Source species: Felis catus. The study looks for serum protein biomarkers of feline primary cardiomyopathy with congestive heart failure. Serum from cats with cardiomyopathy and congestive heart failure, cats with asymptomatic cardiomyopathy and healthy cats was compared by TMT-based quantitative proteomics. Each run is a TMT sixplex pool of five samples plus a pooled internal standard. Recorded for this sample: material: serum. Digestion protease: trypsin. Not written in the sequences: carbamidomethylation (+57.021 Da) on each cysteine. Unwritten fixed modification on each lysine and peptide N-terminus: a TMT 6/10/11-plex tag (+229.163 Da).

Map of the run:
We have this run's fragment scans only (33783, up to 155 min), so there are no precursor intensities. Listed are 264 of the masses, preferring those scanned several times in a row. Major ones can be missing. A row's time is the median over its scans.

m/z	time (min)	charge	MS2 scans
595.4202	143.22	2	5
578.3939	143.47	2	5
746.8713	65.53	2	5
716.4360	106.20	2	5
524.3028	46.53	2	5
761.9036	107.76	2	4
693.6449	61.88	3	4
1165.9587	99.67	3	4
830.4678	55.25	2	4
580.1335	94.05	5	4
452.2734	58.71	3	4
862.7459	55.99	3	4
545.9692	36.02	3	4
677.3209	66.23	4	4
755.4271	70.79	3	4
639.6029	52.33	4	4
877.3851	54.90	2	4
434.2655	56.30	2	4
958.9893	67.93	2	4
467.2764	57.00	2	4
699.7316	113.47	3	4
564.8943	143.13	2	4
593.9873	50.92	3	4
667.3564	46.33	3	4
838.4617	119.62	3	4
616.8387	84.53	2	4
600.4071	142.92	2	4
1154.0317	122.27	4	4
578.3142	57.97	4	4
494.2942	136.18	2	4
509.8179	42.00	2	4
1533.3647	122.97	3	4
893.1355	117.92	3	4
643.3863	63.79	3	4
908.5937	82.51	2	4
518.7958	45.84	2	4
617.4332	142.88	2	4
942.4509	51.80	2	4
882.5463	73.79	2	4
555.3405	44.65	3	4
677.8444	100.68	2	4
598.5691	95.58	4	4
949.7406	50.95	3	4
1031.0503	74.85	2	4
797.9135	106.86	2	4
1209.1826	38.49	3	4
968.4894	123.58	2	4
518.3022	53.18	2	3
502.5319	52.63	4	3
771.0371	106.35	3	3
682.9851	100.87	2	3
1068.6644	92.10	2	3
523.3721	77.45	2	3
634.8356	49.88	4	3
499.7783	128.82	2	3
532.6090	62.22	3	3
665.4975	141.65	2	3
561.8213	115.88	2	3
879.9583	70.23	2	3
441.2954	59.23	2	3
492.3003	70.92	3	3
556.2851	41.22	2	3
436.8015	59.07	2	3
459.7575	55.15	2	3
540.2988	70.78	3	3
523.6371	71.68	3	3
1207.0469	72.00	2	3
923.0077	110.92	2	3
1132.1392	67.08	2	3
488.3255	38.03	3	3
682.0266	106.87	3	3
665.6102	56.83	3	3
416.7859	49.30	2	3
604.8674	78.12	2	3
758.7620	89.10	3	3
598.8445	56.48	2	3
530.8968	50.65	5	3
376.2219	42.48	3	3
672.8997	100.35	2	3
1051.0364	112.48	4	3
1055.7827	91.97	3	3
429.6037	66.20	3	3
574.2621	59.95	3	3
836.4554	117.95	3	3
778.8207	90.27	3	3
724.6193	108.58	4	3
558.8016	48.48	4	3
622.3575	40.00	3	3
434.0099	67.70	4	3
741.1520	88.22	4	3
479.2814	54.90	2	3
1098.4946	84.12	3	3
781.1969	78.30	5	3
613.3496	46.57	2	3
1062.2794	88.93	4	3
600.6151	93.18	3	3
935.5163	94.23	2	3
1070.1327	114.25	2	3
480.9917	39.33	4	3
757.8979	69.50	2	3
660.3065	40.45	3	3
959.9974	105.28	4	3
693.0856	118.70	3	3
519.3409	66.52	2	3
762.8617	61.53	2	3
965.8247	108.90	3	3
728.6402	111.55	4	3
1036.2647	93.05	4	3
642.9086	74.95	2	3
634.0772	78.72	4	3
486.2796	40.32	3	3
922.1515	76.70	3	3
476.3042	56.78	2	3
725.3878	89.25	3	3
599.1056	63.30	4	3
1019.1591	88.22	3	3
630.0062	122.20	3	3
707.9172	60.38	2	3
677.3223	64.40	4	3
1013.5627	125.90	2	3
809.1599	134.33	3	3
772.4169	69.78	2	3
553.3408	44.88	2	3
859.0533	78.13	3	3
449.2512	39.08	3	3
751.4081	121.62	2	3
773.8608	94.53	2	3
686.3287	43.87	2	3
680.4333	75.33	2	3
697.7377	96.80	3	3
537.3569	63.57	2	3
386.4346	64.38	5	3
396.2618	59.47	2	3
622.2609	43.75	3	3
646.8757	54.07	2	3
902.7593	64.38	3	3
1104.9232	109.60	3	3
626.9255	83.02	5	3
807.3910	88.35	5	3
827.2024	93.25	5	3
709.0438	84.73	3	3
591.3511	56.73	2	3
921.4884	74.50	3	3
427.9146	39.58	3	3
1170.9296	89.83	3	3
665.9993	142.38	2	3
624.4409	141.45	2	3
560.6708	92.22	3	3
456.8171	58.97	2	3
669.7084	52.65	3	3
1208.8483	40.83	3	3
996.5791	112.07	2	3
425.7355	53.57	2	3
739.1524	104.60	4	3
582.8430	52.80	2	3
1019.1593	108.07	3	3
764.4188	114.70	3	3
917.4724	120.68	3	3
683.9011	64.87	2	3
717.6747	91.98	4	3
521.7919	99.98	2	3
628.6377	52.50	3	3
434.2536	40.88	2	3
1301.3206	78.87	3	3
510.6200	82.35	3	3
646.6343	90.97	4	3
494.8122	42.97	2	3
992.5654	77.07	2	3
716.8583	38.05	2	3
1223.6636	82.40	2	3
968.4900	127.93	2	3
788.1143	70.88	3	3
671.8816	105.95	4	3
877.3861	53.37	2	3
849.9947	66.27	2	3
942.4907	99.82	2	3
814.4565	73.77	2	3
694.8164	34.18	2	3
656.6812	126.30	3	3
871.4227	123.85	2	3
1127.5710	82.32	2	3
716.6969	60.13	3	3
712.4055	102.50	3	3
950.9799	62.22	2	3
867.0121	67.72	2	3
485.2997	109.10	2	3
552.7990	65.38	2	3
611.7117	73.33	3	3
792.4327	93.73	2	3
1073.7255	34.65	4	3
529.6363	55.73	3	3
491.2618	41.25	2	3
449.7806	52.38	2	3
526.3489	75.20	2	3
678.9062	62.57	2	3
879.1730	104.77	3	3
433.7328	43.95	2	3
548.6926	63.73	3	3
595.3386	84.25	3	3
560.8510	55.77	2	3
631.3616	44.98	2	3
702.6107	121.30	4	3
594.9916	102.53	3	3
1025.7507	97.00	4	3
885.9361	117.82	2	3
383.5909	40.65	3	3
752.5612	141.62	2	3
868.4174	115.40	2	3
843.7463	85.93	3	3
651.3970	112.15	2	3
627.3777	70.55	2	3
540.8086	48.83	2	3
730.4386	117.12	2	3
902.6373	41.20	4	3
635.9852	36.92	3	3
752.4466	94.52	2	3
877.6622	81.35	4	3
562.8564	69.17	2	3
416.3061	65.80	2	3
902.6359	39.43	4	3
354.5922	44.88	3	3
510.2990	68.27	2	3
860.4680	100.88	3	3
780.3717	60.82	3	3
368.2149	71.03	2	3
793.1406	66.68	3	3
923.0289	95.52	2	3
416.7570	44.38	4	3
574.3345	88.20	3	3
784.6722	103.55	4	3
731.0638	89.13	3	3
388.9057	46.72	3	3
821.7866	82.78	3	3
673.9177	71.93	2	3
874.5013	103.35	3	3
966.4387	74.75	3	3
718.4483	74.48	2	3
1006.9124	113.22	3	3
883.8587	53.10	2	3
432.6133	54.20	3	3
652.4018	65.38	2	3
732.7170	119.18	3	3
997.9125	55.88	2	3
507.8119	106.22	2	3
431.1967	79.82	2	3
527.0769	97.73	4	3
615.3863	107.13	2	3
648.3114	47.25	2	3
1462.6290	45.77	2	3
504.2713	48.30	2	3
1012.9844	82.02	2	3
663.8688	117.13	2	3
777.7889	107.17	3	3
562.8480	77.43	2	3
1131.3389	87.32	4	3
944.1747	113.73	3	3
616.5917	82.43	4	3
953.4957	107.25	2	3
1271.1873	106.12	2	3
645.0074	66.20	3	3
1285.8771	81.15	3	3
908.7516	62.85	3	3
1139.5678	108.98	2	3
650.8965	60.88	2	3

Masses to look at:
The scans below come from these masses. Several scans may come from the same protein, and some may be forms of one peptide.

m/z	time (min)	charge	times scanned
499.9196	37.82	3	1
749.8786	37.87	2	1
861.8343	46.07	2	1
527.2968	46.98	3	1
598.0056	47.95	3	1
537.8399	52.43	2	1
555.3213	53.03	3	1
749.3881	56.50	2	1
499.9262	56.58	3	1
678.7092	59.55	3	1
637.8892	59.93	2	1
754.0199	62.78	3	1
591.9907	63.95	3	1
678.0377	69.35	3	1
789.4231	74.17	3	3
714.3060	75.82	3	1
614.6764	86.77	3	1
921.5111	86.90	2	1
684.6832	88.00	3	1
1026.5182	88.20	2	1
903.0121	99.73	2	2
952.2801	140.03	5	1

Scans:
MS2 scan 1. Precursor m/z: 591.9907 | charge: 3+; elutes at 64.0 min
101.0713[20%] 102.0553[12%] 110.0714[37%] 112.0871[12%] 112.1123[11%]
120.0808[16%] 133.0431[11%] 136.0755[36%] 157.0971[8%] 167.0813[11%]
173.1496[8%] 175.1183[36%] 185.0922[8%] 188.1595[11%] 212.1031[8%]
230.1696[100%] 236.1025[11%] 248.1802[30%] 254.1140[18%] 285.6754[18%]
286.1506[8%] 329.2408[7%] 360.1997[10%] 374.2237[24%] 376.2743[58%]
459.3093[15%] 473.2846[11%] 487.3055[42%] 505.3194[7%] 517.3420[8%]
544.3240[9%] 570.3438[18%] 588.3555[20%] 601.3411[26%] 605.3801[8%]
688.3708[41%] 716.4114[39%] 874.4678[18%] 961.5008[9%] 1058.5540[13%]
Potential peptides: {"SGLTQPSSVSGALGQR": "99%"}
Source protein: Ig lambda variable (A0A291NH71)
Assigned peaks:
- 175.12: y1+ +R
- 360.20: y3+ +GQ
- 473.28: y4+ +L
- 544.32: y5+ +A
- 601.34: y6+ +G
- 688.37: y7+ +S
- 874.47: y9+ +SV
- 961.50: y10+ +S
- 1058.55: y11+ +P
- 374.22: b2+ +SG
- 487.31: b3+ +L
- 588.36: b4+ +T
- 716.41: b5+ +Q
- 286.15: y2-NH3+
- 570.34: b4-H2O+
- 459.31: a3+
- 157.10: int(PS-CO)
- 167.08: int(PS-H2O)
- 185.09: int(PS)
- 101.07: imm(Q)
- 112.09: imm(R-NH3)
- 230.17: tag ion

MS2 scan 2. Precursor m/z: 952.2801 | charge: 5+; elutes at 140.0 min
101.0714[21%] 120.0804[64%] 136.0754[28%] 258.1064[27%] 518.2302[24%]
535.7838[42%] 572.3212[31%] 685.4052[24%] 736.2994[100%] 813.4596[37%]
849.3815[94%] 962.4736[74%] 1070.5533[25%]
Potential peptides: {"LDNLQQEIDFLTALYQAELSQMQTQISETNVILSMDNNR selected as M+1": "55%"}
Source protein: Keratin, type II cytoskeletal 1 (KRT1, P04264, Homo sapiens) (or a close relative), a common contaminant, if the peptide is right
Assigned peaks:
- 518.23: y4+
- 736.30: y6+ +SM
- 849.38: y7+ +L
- 962.47: y8+ +I
- 572.32: b3+ +LDN
- 685.41: b4+ +L
- 813.46: b5+ +Q
- 1070.55: b7+ +QE
- 258.11: int(QE)
- 101.07: imm(Q)
- 120.08: imm(F)
- 136.08: imm(Y)

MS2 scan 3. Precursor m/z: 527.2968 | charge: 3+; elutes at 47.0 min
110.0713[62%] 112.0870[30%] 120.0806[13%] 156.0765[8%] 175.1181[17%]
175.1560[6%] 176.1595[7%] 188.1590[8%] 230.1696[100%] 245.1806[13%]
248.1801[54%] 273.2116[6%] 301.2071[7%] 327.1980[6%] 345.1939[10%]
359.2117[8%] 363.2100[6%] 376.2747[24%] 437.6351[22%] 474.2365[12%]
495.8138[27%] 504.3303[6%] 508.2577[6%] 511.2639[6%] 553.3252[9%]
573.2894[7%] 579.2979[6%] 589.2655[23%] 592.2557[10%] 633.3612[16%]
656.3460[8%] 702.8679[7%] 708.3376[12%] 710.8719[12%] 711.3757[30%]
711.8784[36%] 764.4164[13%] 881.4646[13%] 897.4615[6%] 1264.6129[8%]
Potential peptides: {"EDDKPCK selected as M+1": "99%"}
Source protein: Complement C5 (C5, A0ABI7X0N2)
Assigned peaks:
- 376.27: y1+ +K
- 633.36: y3+ +PC
- 495.81: y4++ +K
- 553.33: y5++ +D
- 359.21: b1+ +E
- 474.24: b2+ +D
- 589.27: b3+ +D
- 230.17: tag ion

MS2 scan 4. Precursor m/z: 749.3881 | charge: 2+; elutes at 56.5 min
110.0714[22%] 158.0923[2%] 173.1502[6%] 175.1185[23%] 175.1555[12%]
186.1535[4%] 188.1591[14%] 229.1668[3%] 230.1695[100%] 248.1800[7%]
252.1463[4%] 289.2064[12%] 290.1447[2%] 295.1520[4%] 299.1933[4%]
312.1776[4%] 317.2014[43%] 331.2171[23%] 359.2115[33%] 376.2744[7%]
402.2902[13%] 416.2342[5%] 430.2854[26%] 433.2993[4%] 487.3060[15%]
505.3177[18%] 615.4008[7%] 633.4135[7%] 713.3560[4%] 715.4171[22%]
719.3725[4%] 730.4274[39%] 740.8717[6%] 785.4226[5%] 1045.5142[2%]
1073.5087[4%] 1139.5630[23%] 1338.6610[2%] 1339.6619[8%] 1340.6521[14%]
Potential peptides: {"EPSLEQCLHR": "99%"}
Source protein: SRCR domain-containing protein (PRSS12, A0ABI7X105)
Assigned peaks:
- 175.12: y1+ +R
- 312.18: y2+ +H
- 713.36: y5+ +QCL
- 1139.56: y9+
- 359.21: b1+ +E
- 785.42: b5+
- 1073.51: b7+ +QC
- 158.09: y1-NH3+
- 295.15: y2-NH3+
- 331.22: a1+
- 1045.51: a7+
- 740.87: precursor-NH3++
- 110.07: imm(H)
- 230.17: tag ion

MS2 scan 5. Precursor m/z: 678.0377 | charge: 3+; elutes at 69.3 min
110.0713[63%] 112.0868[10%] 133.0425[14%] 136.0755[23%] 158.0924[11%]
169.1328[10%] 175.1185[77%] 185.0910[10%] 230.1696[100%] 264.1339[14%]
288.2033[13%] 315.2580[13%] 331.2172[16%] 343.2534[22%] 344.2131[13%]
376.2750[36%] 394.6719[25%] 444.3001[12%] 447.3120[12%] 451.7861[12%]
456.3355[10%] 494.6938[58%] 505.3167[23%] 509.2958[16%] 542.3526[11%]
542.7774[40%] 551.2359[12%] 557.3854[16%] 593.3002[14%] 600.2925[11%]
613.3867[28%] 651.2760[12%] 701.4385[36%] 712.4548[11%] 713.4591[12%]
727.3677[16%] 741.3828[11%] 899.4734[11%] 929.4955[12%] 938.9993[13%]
Potential peptides: {"TIIYLN(deam)SNRPSGVPDR": "85%"}
Source protein: Ig lambda variable (A0A291NH71)
Assigned peaks:
- 175.12: y1+ +R
- 727.37: y7+
- 542.78: y10++ +SNR
- 600.29: y11++ +N(deam)
- 331.22: b1+ +T
- 444.30: b2+ +I
- 557.39: b3+ +I
- 929.50: b15++
- 158.09: y1-NH3+
- 112.09: imm(R-NH3)
- 136.08: imm(Y)
- 230.17: tag ion

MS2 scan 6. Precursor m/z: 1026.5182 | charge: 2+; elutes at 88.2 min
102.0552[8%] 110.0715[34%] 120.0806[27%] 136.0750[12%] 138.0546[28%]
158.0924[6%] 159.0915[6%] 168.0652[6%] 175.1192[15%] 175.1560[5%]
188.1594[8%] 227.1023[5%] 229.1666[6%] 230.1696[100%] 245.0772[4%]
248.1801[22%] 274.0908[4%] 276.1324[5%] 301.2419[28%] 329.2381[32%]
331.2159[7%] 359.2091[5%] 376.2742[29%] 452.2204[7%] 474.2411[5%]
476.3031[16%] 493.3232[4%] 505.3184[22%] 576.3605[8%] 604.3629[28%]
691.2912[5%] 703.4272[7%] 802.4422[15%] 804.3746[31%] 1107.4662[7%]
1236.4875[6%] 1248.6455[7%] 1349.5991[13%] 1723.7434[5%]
Potential peptides: {"VFQVLETSDLGCGAGGGR": "99%"}
Source protein: Complement C5 (C5, A0ABI7X0N2)
Assigned peaks:
- 175.12: y1+ +R
- 474.24: y6+
- 691.29: y8+ +GC
- 804.37: y9+ +L
- 1107.47: y12+ +TSD
- 1349.60: y14+ +LE
- 329.24: b1+ +V
- 476.30: b2+ +F
- 604.36: b3+ +Q
- 703.43: b4+ +V
- 1248.65: b9+
- 158.09: y1-NH3+
- 301.24: a1+
- 576.36: a3+
- 276.13: int(FQ)
- 102.06: imm(E)
- 120.08: imm(F)
- 230.17: tag ion

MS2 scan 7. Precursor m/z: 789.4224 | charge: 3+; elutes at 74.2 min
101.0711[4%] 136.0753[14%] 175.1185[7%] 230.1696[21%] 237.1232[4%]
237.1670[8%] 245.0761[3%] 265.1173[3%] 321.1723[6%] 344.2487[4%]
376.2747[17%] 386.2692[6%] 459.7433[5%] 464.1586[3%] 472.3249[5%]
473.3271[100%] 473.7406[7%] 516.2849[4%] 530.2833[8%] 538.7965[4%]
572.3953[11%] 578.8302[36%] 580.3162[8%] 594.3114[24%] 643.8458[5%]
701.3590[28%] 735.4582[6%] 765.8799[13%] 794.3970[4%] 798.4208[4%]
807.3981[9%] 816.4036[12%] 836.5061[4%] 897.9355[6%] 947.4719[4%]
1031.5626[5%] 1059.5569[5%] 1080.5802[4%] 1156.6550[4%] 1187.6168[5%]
Potential peptides: unidentified

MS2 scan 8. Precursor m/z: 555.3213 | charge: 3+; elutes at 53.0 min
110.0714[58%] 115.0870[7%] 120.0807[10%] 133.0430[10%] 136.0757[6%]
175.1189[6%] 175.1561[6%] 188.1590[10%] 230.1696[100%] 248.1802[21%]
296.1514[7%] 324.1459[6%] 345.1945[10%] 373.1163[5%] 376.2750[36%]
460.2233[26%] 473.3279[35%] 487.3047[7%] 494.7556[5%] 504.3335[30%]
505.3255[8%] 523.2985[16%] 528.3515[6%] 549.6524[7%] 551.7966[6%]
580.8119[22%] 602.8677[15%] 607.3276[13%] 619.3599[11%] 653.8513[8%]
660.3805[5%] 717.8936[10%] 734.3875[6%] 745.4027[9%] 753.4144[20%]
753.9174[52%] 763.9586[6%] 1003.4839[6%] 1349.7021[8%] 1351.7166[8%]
Potential peptides: {"DDLKDDQK": "99%"}
Source protein: Complement C5 (C5, A0ABI7X0N2)
Assigned peaks:
- 376.28: y1+ +K
- 504.33: y2+ +Q
- 619.36: y3+ +D
- 734.39: y4+ +D
- 602.87: y6++ +LK
- 660.38: y7++ +D
- 345.19: b1+ +D
- 460.22: b2+ +D
- 523.30: b5++ +LKD
- 580.81: b6++ +D
- 487.30: y2-NH3+
- 230.17: tag ion

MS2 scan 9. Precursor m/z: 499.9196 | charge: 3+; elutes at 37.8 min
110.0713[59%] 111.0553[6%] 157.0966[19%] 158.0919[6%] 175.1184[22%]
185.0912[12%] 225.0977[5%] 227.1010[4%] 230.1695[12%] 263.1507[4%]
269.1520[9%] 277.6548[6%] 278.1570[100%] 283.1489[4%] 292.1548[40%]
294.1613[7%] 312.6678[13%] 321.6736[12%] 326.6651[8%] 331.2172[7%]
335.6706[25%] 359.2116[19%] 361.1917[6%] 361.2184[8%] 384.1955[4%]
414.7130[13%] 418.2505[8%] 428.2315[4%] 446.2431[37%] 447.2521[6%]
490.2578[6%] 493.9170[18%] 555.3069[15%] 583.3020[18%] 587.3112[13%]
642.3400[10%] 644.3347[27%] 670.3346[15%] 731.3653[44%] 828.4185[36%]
Potential peptides: {"ESHSPSGPESVR": "99%"}
Source protein: SRCR domain-containing protein (PRSS12, A0ABI7X105)
Assigned peaks:
- 175.12: y1+ +R
- 361.22: y3+ +SV
- 490.26: y4+ +E
- 587.31: y5+ +P
- 294.16: y5++
- 644.33: y6+ +G
- 731.37: y7+ +S
- 828.42: y8+ +P
- 414.71: y8++
- 359.21: b1+ +E
- 446.24: b2+ +S
- 583.30: b3+ +H
- 292.15: b3++
- 670.33: b4+ +S
- 335.67: b4++
- 384.20: b5++ +P
- 158.09: y1-NH3+
- 428.23: b2-H2O+
- 283.15: b3-H2O++
- 326.67: b4-H2O++
- 331.22: a1+
- 418.25: a2+
- 555.31: a3+
- 642.34: a4+
- 493.92: precursor-H2O+++
- 157.10: int(SP-CO)
- 185.09: int(SP)
- 225.10: int(SH)
- 227.10: int(PE)
- 110.07: imm(H)
- 230.17: tag ion

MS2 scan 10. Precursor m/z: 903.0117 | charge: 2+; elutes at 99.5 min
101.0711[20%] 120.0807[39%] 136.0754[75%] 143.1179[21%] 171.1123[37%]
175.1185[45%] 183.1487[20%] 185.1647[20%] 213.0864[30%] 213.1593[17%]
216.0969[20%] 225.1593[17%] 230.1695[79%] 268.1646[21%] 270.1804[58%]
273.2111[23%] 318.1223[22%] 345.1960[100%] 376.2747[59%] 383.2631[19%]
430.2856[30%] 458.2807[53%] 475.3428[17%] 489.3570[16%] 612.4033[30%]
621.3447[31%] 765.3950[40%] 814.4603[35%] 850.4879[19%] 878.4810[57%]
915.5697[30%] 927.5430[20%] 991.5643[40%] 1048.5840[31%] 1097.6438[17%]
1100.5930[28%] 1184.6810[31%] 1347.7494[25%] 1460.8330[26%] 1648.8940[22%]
Potential peptides: no reliable match

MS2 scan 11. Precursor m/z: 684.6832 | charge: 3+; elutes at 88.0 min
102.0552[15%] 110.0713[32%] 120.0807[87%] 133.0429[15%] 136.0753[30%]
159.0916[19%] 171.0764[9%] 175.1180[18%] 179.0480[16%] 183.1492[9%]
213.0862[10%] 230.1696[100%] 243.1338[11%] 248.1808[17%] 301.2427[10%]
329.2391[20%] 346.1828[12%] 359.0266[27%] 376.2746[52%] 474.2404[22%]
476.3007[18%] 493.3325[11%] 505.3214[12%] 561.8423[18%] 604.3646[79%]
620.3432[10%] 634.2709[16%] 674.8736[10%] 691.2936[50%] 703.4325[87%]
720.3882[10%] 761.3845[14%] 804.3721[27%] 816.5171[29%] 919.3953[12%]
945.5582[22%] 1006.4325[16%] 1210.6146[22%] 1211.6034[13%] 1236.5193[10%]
Same neutral mass as scan 6, at another charge and at about the same time. The peaks in common include that scan's b1+, b2+, b3+, b4+, y1+, y6+, y8+ and y9+.
Potential peptides: {"VFQVLETSDLGCGAGGGR": "99%"}
Source protein: Complement C5 (C5, A0ABI7X0N2)
Assigned peaks:
- 175.12: y1+ +R
- 346.18: y4+ +GGG
- 474.24: y6+ +GA
- 634.27: y7+ +C
- 691.29: y8+ +G
- 804.37: y9+ +L
- 919.40: y10+ +D
- 1006.43: y11+ +S
- 1236.52: y13+ +ET
- 329.24: b1+ +V
- 476.30: b2+ +F
- 604.36: b3+ +Q
- 703.43: b4+ +V
- 816.52: b5+ +L
- 945.56: b6+ +E
- 301.24: a1+
- 243.13: int(LE)
- 102.06: imm(E)
- 120.08: imm(F)
- 133.04: imm(C(cam))
- 230.17: tag ion

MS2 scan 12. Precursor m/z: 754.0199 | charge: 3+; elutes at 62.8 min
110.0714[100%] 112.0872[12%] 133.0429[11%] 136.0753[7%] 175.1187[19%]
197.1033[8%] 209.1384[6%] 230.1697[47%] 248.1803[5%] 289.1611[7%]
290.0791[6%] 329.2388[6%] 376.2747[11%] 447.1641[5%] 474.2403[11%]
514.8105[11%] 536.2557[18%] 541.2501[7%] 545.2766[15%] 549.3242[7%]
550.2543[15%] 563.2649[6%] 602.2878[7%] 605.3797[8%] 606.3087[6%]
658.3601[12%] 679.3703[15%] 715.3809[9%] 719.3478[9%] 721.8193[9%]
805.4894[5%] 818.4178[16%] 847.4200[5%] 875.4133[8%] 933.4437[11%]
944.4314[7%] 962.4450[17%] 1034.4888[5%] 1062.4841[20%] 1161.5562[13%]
Potential peptides: {"EDAIGCSHVEDVGVVCER": "99%"}
Source protein: SRCR domain-containing protein (PRSS12, A0ABI7X105)
Assigned peaks:
- 175.12: y1+ +R
- 563.26: y4+ +VCE
- 719.35: y6+ +GV
- 818.42: y7+ +V
- 933.44: y8+ +D
- 1062.48: y9+ +E
- 1161.56: y10+ +V
- 474.24: b2+ +ED
- 545.28: b3+ +A
- 658.36: b4+ +I
- 715.38: b5+ +G
- 875.41: b6+ +C
- 962.45: b7+ +S
- 550.25: b8++ +H
- 721.82: b11++ +VED
- 447.16: y3-NH3+
- 944.43: b7-H2O+
- 541.25: b8-H2O++
- 847.42: a6+
- 290.08: int(CE)
- 110.07: imm(H)
- 112.09: imm(R-NH3)
- 133.04: imm(C(cam))
- 230.17: tag ion

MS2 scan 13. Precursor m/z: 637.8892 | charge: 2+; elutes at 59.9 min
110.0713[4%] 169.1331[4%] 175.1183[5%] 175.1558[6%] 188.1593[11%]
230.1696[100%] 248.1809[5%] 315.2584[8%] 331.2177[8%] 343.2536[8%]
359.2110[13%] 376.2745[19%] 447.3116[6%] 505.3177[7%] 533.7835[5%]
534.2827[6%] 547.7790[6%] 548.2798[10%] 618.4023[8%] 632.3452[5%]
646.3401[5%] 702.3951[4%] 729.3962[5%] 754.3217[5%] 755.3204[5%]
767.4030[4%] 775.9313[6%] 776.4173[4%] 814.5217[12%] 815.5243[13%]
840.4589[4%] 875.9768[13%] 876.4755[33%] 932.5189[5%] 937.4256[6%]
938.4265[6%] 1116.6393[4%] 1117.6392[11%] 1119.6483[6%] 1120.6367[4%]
Potential peptides: {"IQEEVAK": "90%"}
Source protein: Complement C5 (C5, A0ABI7X0N2)
Assigned peaks:
- 376.27: y1+ +K
- 447.31: y2+ +A
- 932.52: y6+
- 343.25: b1+ +I
- 729.40: b4+ +QEE
- 315.26: a1+
- 230.17: tag ion

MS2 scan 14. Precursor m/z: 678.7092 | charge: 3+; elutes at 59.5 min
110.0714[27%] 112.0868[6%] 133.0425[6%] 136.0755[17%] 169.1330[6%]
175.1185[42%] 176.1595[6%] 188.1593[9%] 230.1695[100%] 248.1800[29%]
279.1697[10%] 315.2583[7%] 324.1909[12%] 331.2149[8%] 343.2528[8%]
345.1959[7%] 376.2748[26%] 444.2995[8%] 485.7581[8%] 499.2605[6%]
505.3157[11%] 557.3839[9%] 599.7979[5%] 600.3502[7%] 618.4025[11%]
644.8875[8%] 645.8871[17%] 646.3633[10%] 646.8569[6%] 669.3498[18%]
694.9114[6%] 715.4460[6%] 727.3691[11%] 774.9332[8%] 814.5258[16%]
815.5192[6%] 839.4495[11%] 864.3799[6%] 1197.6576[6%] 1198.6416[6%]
Potential peptides: {"TIIYLNSNRPSGVPDR selected as M+3": "70%"}
Source protein: Ig lambda variable (A0A291NH71), if the peptide is right
Assigned peaks:
- 175.12: y1+ +R
- 727.37: y7+
- 499.26: y9++ +NR
- 599.80: y11++ +NS
- 331.21: b1+ +T
- 444.30: b2+ +I
- 557.38: b3+ +I
- 815.52: b5-H2O+
- 112.09: imm(R-NH3)
- 136.08: imm(Y)
- 230.17: tag ion

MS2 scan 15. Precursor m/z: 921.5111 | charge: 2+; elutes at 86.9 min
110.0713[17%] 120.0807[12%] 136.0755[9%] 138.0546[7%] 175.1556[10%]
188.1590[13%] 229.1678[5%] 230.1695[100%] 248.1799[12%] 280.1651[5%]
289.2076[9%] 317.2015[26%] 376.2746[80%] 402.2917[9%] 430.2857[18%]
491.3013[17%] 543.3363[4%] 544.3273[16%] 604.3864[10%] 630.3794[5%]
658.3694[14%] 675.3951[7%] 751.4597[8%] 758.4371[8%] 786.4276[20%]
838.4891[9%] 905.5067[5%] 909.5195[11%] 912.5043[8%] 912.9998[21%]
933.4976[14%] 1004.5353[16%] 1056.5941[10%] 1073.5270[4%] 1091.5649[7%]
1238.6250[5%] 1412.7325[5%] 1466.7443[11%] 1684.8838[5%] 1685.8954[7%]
Potential peptides: {"SLNNQFASFIDK": "99%"}
Source protein: Keratin, type II cytoskeletal 1 (KRT1, P04264, Homo sapiens) (or a close relative), a common contaminant
Assigned peaks:
- 376.27: y1+ +K
- 491.30: y2+ +D
- 604.39: y3+ +I
- 751.46: y4+ +F
- 838.49: y5+ +S
- 909.52: y6+ +A
- 1056.59: y7+ +F
- 1412.73: y10+ +NNQ
- 317.20: b1+ +S
- 430.29: b2+ +L
- 544.33: b3+ +N
- 658.37: b4+ +N
- 786.43: b5+ +Q
- 933.50: b6+ +F
- 1004.54: b7+ +A
- 1091.56: b8+ +S
- 1238.63: b9+ +F
- 1466.74: b11+ +ID
- 289.21: a1+
- 402.29: a2+
- 630.38: a4+
- 758.44: a5+
- 905.51: a6+
- 912.50: precursor-H2O++
- 913.00: precursor-NH3++
- 120.08: imm(F)
- 230.17: tag ion

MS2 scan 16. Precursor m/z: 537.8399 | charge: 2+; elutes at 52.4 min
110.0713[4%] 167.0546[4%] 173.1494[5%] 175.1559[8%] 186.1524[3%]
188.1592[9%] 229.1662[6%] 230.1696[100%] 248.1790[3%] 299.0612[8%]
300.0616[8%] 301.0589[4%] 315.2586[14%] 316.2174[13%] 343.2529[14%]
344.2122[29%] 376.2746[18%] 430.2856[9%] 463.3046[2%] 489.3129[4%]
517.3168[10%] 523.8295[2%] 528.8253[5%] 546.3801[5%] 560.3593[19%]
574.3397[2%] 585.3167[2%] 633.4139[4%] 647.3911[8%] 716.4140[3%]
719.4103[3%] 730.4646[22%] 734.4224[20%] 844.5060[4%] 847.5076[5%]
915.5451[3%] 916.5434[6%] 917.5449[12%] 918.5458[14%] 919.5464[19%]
Potential peptides: {"GGPSVAK selected as M+1": "95%"}
Source protein: Adenosine deaminase domain-containing protein (ADAL, A0ABI7ZCB9)
Assigned peaks:
- 376.27: y1+ +K
- 546.38: y3+ +VA
- 633.41: y4+ +S
- 730.46: y5+ +P
- 344.21: b2+ +GG
- 430.29: y2-NH3+
- 316.22: a2+
- 528.83: precursor-NH3++
- 230.17: tag ion

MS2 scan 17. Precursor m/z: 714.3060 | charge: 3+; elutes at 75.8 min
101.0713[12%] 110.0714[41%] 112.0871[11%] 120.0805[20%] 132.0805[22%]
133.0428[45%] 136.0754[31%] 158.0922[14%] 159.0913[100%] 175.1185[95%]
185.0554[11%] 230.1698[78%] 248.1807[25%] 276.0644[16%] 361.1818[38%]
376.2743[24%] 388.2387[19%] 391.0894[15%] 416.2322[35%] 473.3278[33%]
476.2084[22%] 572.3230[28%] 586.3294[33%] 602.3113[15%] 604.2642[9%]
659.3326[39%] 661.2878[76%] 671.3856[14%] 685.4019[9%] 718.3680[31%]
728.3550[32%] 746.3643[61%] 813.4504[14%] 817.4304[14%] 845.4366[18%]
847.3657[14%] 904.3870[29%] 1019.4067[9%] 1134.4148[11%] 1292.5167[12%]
Potential peptides: {"GEWGSVCDDGWGQDADR selected as M+2": "99%"}
Source protein: SRCR domain-containing protein (PRSS12, A0ABI7X105)
Assigned peaks:
- 175.12: y1+ +R
- 361.18: y3+ +AD
- 476.21: y4+ +D
- 604.26: y5+ +Q
- 661.29: y6+ +G
- 847.37: y7+ +W
- 904.39: y8+ +G
- 1019.41: y9+ +D
- 416.23: b2+ +GE
- 602.31: b3+ +W
- 659.33: b4+ +G
- 746.36: b5+ +S
- 845.44: b6+ +V
- 158.09: y1-NH3+
- 728.36: b5-H2O+
- 388.24: a2+
- 718.37: a5+
- 276.06: int(CD)
- 391.09: int(CDD)
- 101.07: imm(Q)
- 112.09: imm(R-NH3)
- 133.04: imm(C(cam))
- 159.09: imm(W)
- 230.17: tag ion

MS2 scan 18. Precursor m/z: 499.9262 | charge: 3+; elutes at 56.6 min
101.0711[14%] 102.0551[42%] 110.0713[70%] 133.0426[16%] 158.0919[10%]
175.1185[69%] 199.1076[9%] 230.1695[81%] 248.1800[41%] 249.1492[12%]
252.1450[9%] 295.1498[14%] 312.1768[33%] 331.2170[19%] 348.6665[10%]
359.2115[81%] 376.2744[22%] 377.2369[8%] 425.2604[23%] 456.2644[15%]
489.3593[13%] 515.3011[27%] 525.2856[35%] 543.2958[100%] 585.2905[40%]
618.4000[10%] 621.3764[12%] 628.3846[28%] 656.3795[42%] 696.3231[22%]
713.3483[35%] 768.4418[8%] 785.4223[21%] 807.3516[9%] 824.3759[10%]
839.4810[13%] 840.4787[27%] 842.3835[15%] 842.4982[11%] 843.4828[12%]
Same neutral mass as scan 4, at another charge and at about the same time. The peaks in common include that scan's b1+, b5+, y1+, y2+ and y5+.
Potential peptides: {"EPSLEQCLHR": "99%"}
Source protein: SRCR domain-containing protein (PRSS12, A0ABI7X105)
Assigned peaks:
- 175.12: y1+ +R
- 312.18: y2+ +H
- 425.26: y3+ +L
- 585.29: y4+ +C
- 713.35: y5+ +Q
- 842.38: y6+ +E
- 359.21: b1+ +E
- 456.26: b2+ +P
- 543.30: b3+ +S
- 656.38: b4+ +L
- 785.42: b5+ +E
- 158.09: y1-NH3+
- 295.15: y2-NH3+
- 696.32: y5-NH3+
- 348.67: y5-NH3++
- 824.38: y6-H2O+
- 525.29: b3-H2O+
- 331.22: a1+
- 515.30: a3+
- 628.38: a4+
- 101.07: imm(Q)
- 102.06: imm(E)
- 110.07: imm(H)
- 133.04: imm(C(cam))
- 230.17: tag ion

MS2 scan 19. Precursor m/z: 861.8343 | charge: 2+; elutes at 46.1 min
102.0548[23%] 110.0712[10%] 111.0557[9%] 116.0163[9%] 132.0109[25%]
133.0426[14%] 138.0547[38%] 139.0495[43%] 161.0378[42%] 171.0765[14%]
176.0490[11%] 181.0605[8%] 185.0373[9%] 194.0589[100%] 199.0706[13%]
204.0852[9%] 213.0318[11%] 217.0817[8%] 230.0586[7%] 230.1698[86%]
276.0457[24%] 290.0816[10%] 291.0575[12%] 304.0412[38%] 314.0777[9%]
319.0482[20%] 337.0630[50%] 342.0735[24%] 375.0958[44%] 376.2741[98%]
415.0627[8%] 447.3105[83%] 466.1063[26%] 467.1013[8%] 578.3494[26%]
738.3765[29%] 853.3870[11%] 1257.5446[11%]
Potential peptides: not identified

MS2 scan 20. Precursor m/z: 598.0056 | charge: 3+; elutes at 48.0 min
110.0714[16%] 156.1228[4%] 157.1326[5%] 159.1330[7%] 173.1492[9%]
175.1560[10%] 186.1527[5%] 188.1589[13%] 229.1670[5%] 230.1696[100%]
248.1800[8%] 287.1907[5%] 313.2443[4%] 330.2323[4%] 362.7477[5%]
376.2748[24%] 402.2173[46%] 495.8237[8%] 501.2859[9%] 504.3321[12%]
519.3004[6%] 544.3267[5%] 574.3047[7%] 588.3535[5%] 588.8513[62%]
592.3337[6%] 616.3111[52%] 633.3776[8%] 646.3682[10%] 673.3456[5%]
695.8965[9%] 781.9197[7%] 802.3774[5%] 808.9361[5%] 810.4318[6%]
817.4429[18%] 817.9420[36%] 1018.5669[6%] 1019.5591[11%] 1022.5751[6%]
Potential peptides: {"GDVN(deam)GEKEQK": "99%"}
Source protein: Glutathione peroxidase (GPX3, A0ABI7YDU6)
Assigned peaks:
- 376.27: y1+ +K
- 504.33: y2+ +Q
- 633.38: y3+ +E
- 495.82: y4++ +K
- 588.85: y6++ +GE
- 646.37: y7++ +N(deam)
- 695.90: y8++ +V
- 287.19: b1+ +G
- 402.22: b2+ +D
- 501.29: b3+ +V
- 616.31: b4+ +N(deam)
- 802.38: b6+ +GE
- 592.33: precursor-NH3+++
- 544.33: int(GEK)
- 230.17: tag ion

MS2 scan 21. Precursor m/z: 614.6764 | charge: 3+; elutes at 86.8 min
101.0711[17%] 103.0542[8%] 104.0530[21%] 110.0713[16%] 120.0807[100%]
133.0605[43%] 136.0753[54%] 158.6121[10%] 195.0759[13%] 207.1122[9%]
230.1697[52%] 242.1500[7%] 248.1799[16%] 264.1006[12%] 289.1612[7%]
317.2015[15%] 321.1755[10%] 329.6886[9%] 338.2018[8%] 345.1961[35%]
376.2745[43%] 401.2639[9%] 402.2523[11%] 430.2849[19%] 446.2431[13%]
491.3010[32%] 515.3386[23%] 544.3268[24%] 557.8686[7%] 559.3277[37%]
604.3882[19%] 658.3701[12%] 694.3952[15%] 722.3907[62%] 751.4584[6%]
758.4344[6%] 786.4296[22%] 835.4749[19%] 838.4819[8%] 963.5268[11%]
Same neutral mass as scan 15, in a different charge state and at about the same time. Shared peaks include scan 15's b3+, b4+, b5+, y1+, y2+, y3+, y4+ and y5+.
Potential peptides: {"SLNNQFASFIDK": "99%"}
Source protein: Keratin, type II cytoskeletal 1 (KRT1, P04264, Homo sapiens) (or a close relative), a common contaminant
Assigned peaks:
- 376.27: y1+ +K
- 491.30: y2+ +D
- 604.39: y3+ +I
- 751.46: y4+ +F
- 838.48: y5+ +S
- 317.20: b1+ +S
- 430.28: b2+ +L
- 544.33: b3+ +N
- 658.37: b4+ +N
- 786.43: b5+ +Q
- 758.43: a5+
- 101.07: imm(Q)
- 120.08: imm(F)
- 230.17: tag ion

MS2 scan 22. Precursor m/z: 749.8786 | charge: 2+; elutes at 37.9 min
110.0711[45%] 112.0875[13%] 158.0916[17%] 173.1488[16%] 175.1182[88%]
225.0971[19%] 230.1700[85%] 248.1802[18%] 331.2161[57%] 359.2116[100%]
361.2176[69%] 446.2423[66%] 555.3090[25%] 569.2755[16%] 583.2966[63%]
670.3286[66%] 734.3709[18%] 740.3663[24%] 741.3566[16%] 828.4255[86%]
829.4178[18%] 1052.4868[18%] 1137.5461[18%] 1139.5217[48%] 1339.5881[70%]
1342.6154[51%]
Potential peptides: {"ESHSPSGPESVR selected as M+1": "99%"}
Source protein: SRCR domain-containing protein (PRSS12, A0ABI7X105)
Assigned peaks:
- 175.12: y1+ +R
- 361.22: y3+ +SV
- 828.43: y8+
- 1139.52: y11+ +SHS
- 359.21: b1+ +E
- 446.24: b2+ +S
- 583.30: b3+ +H
- 670.33: b4+ +S
- 1137.55: b9+
- 569.28: b9++
- 158.09: y1-NH3+
- 331.22: a1+
- 555.31: a3+
- 740.37: precursor-H2O++
- 225.10: int(SH)
- 110.07: imm(H)
- 112.09: imm(R-NH3)
- 230.17: tag ion

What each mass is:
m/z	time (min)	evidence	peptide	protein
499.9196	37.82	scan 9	ESHSPSGPESVR	PRSS12
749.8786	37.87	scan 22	ESHSPSGPESVR selected as M+1	PRSS12
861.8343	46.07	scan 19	unlabelled	-
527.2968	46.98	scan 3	EDDKPCK selected as M+1	Complement C5 (A0ABI7X0N2)
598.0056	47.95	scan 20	GDVN(deam)GEKEQK	GPX3
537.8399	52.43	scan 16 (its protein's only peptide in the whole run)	GGPSVAK selected as M+1	ADAL (rests on one peptide)
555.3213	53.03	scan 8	DDLKDDQK	Complement C5 (A0ABI7X0N2)
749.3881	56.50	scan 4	EPSLEQCLHR	PRSS12
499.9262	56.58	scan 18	EPSLEQCLHR	PRSS12
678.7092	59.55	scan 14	TIIYLNSNRPSGVPDR selected as M+3 (uncertain)	Ig lambda variable (A0A291NH71), if the peptide is right
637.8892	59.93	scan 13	IQEEVAK	Complement C5 (A0ABI7X0N2)
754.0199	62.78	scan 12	EDAIGCSHVEDVGVVCER	PRSS12
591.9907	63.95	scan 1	SGLTQPSSVSGALGQR	Ig lambda variable (A0A291NH71)
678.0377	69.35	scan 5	TIIYLN(deam)SNRPSGVPDR	Ig lambda variable (A0A291NH71)
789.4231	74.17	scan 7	unlabelled	-
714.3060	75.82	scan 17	GEWGSVCDDGWGQDADR selected as M+2	PRSS12
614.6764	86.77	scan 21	SLNNQFASFIDK	KRT1 of Homo sapiens (or a close relative), a contaminant
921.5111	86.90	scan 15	SLNNQFASFIDK	KRT1 of Homo sapiens (or a close relative), a contaminant
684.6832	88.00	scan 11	VFQVLETSDLGCGAGGGR	Complement C5 (A0ABI7X0N2)
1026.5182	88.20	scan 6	VFQVLETSDLGCGAGGGR	Complement C5 (A0ABI7X0N2)
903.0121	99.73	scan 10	unlabelled	-
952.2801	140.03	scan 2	LDNLQQEIDFLTALYQAELSQMQTQISETNVILSMDNNR selected as M+1 (uncertain)	KRT1 of Homo sapiens (or a close relative), a contaminant, if the peptide is right

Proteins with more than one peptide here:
- Scans 1 and 5: 2 peptides of Ig lambda variable (A0A291NH71). These scans cover residues 21-36 and 61-76 of its 186 residues. Scan 14 may belong here too.
- Scans 3, 6, 8, 11 and 13: 4 peptides of Complement C5 (C5, A0ABI7X0N2). These scans cover residues 273-280, 624-641, 665-671 and 684-690 of its 1680 residues.
- Scans 4, 9, 12, 17, 18 and 22: 4 peptides of SRCR domain-containing protein (PRSS12, A0ABI7X105). These scans cover residues 266-295, 418-434 and 474-483 of its 510 residues.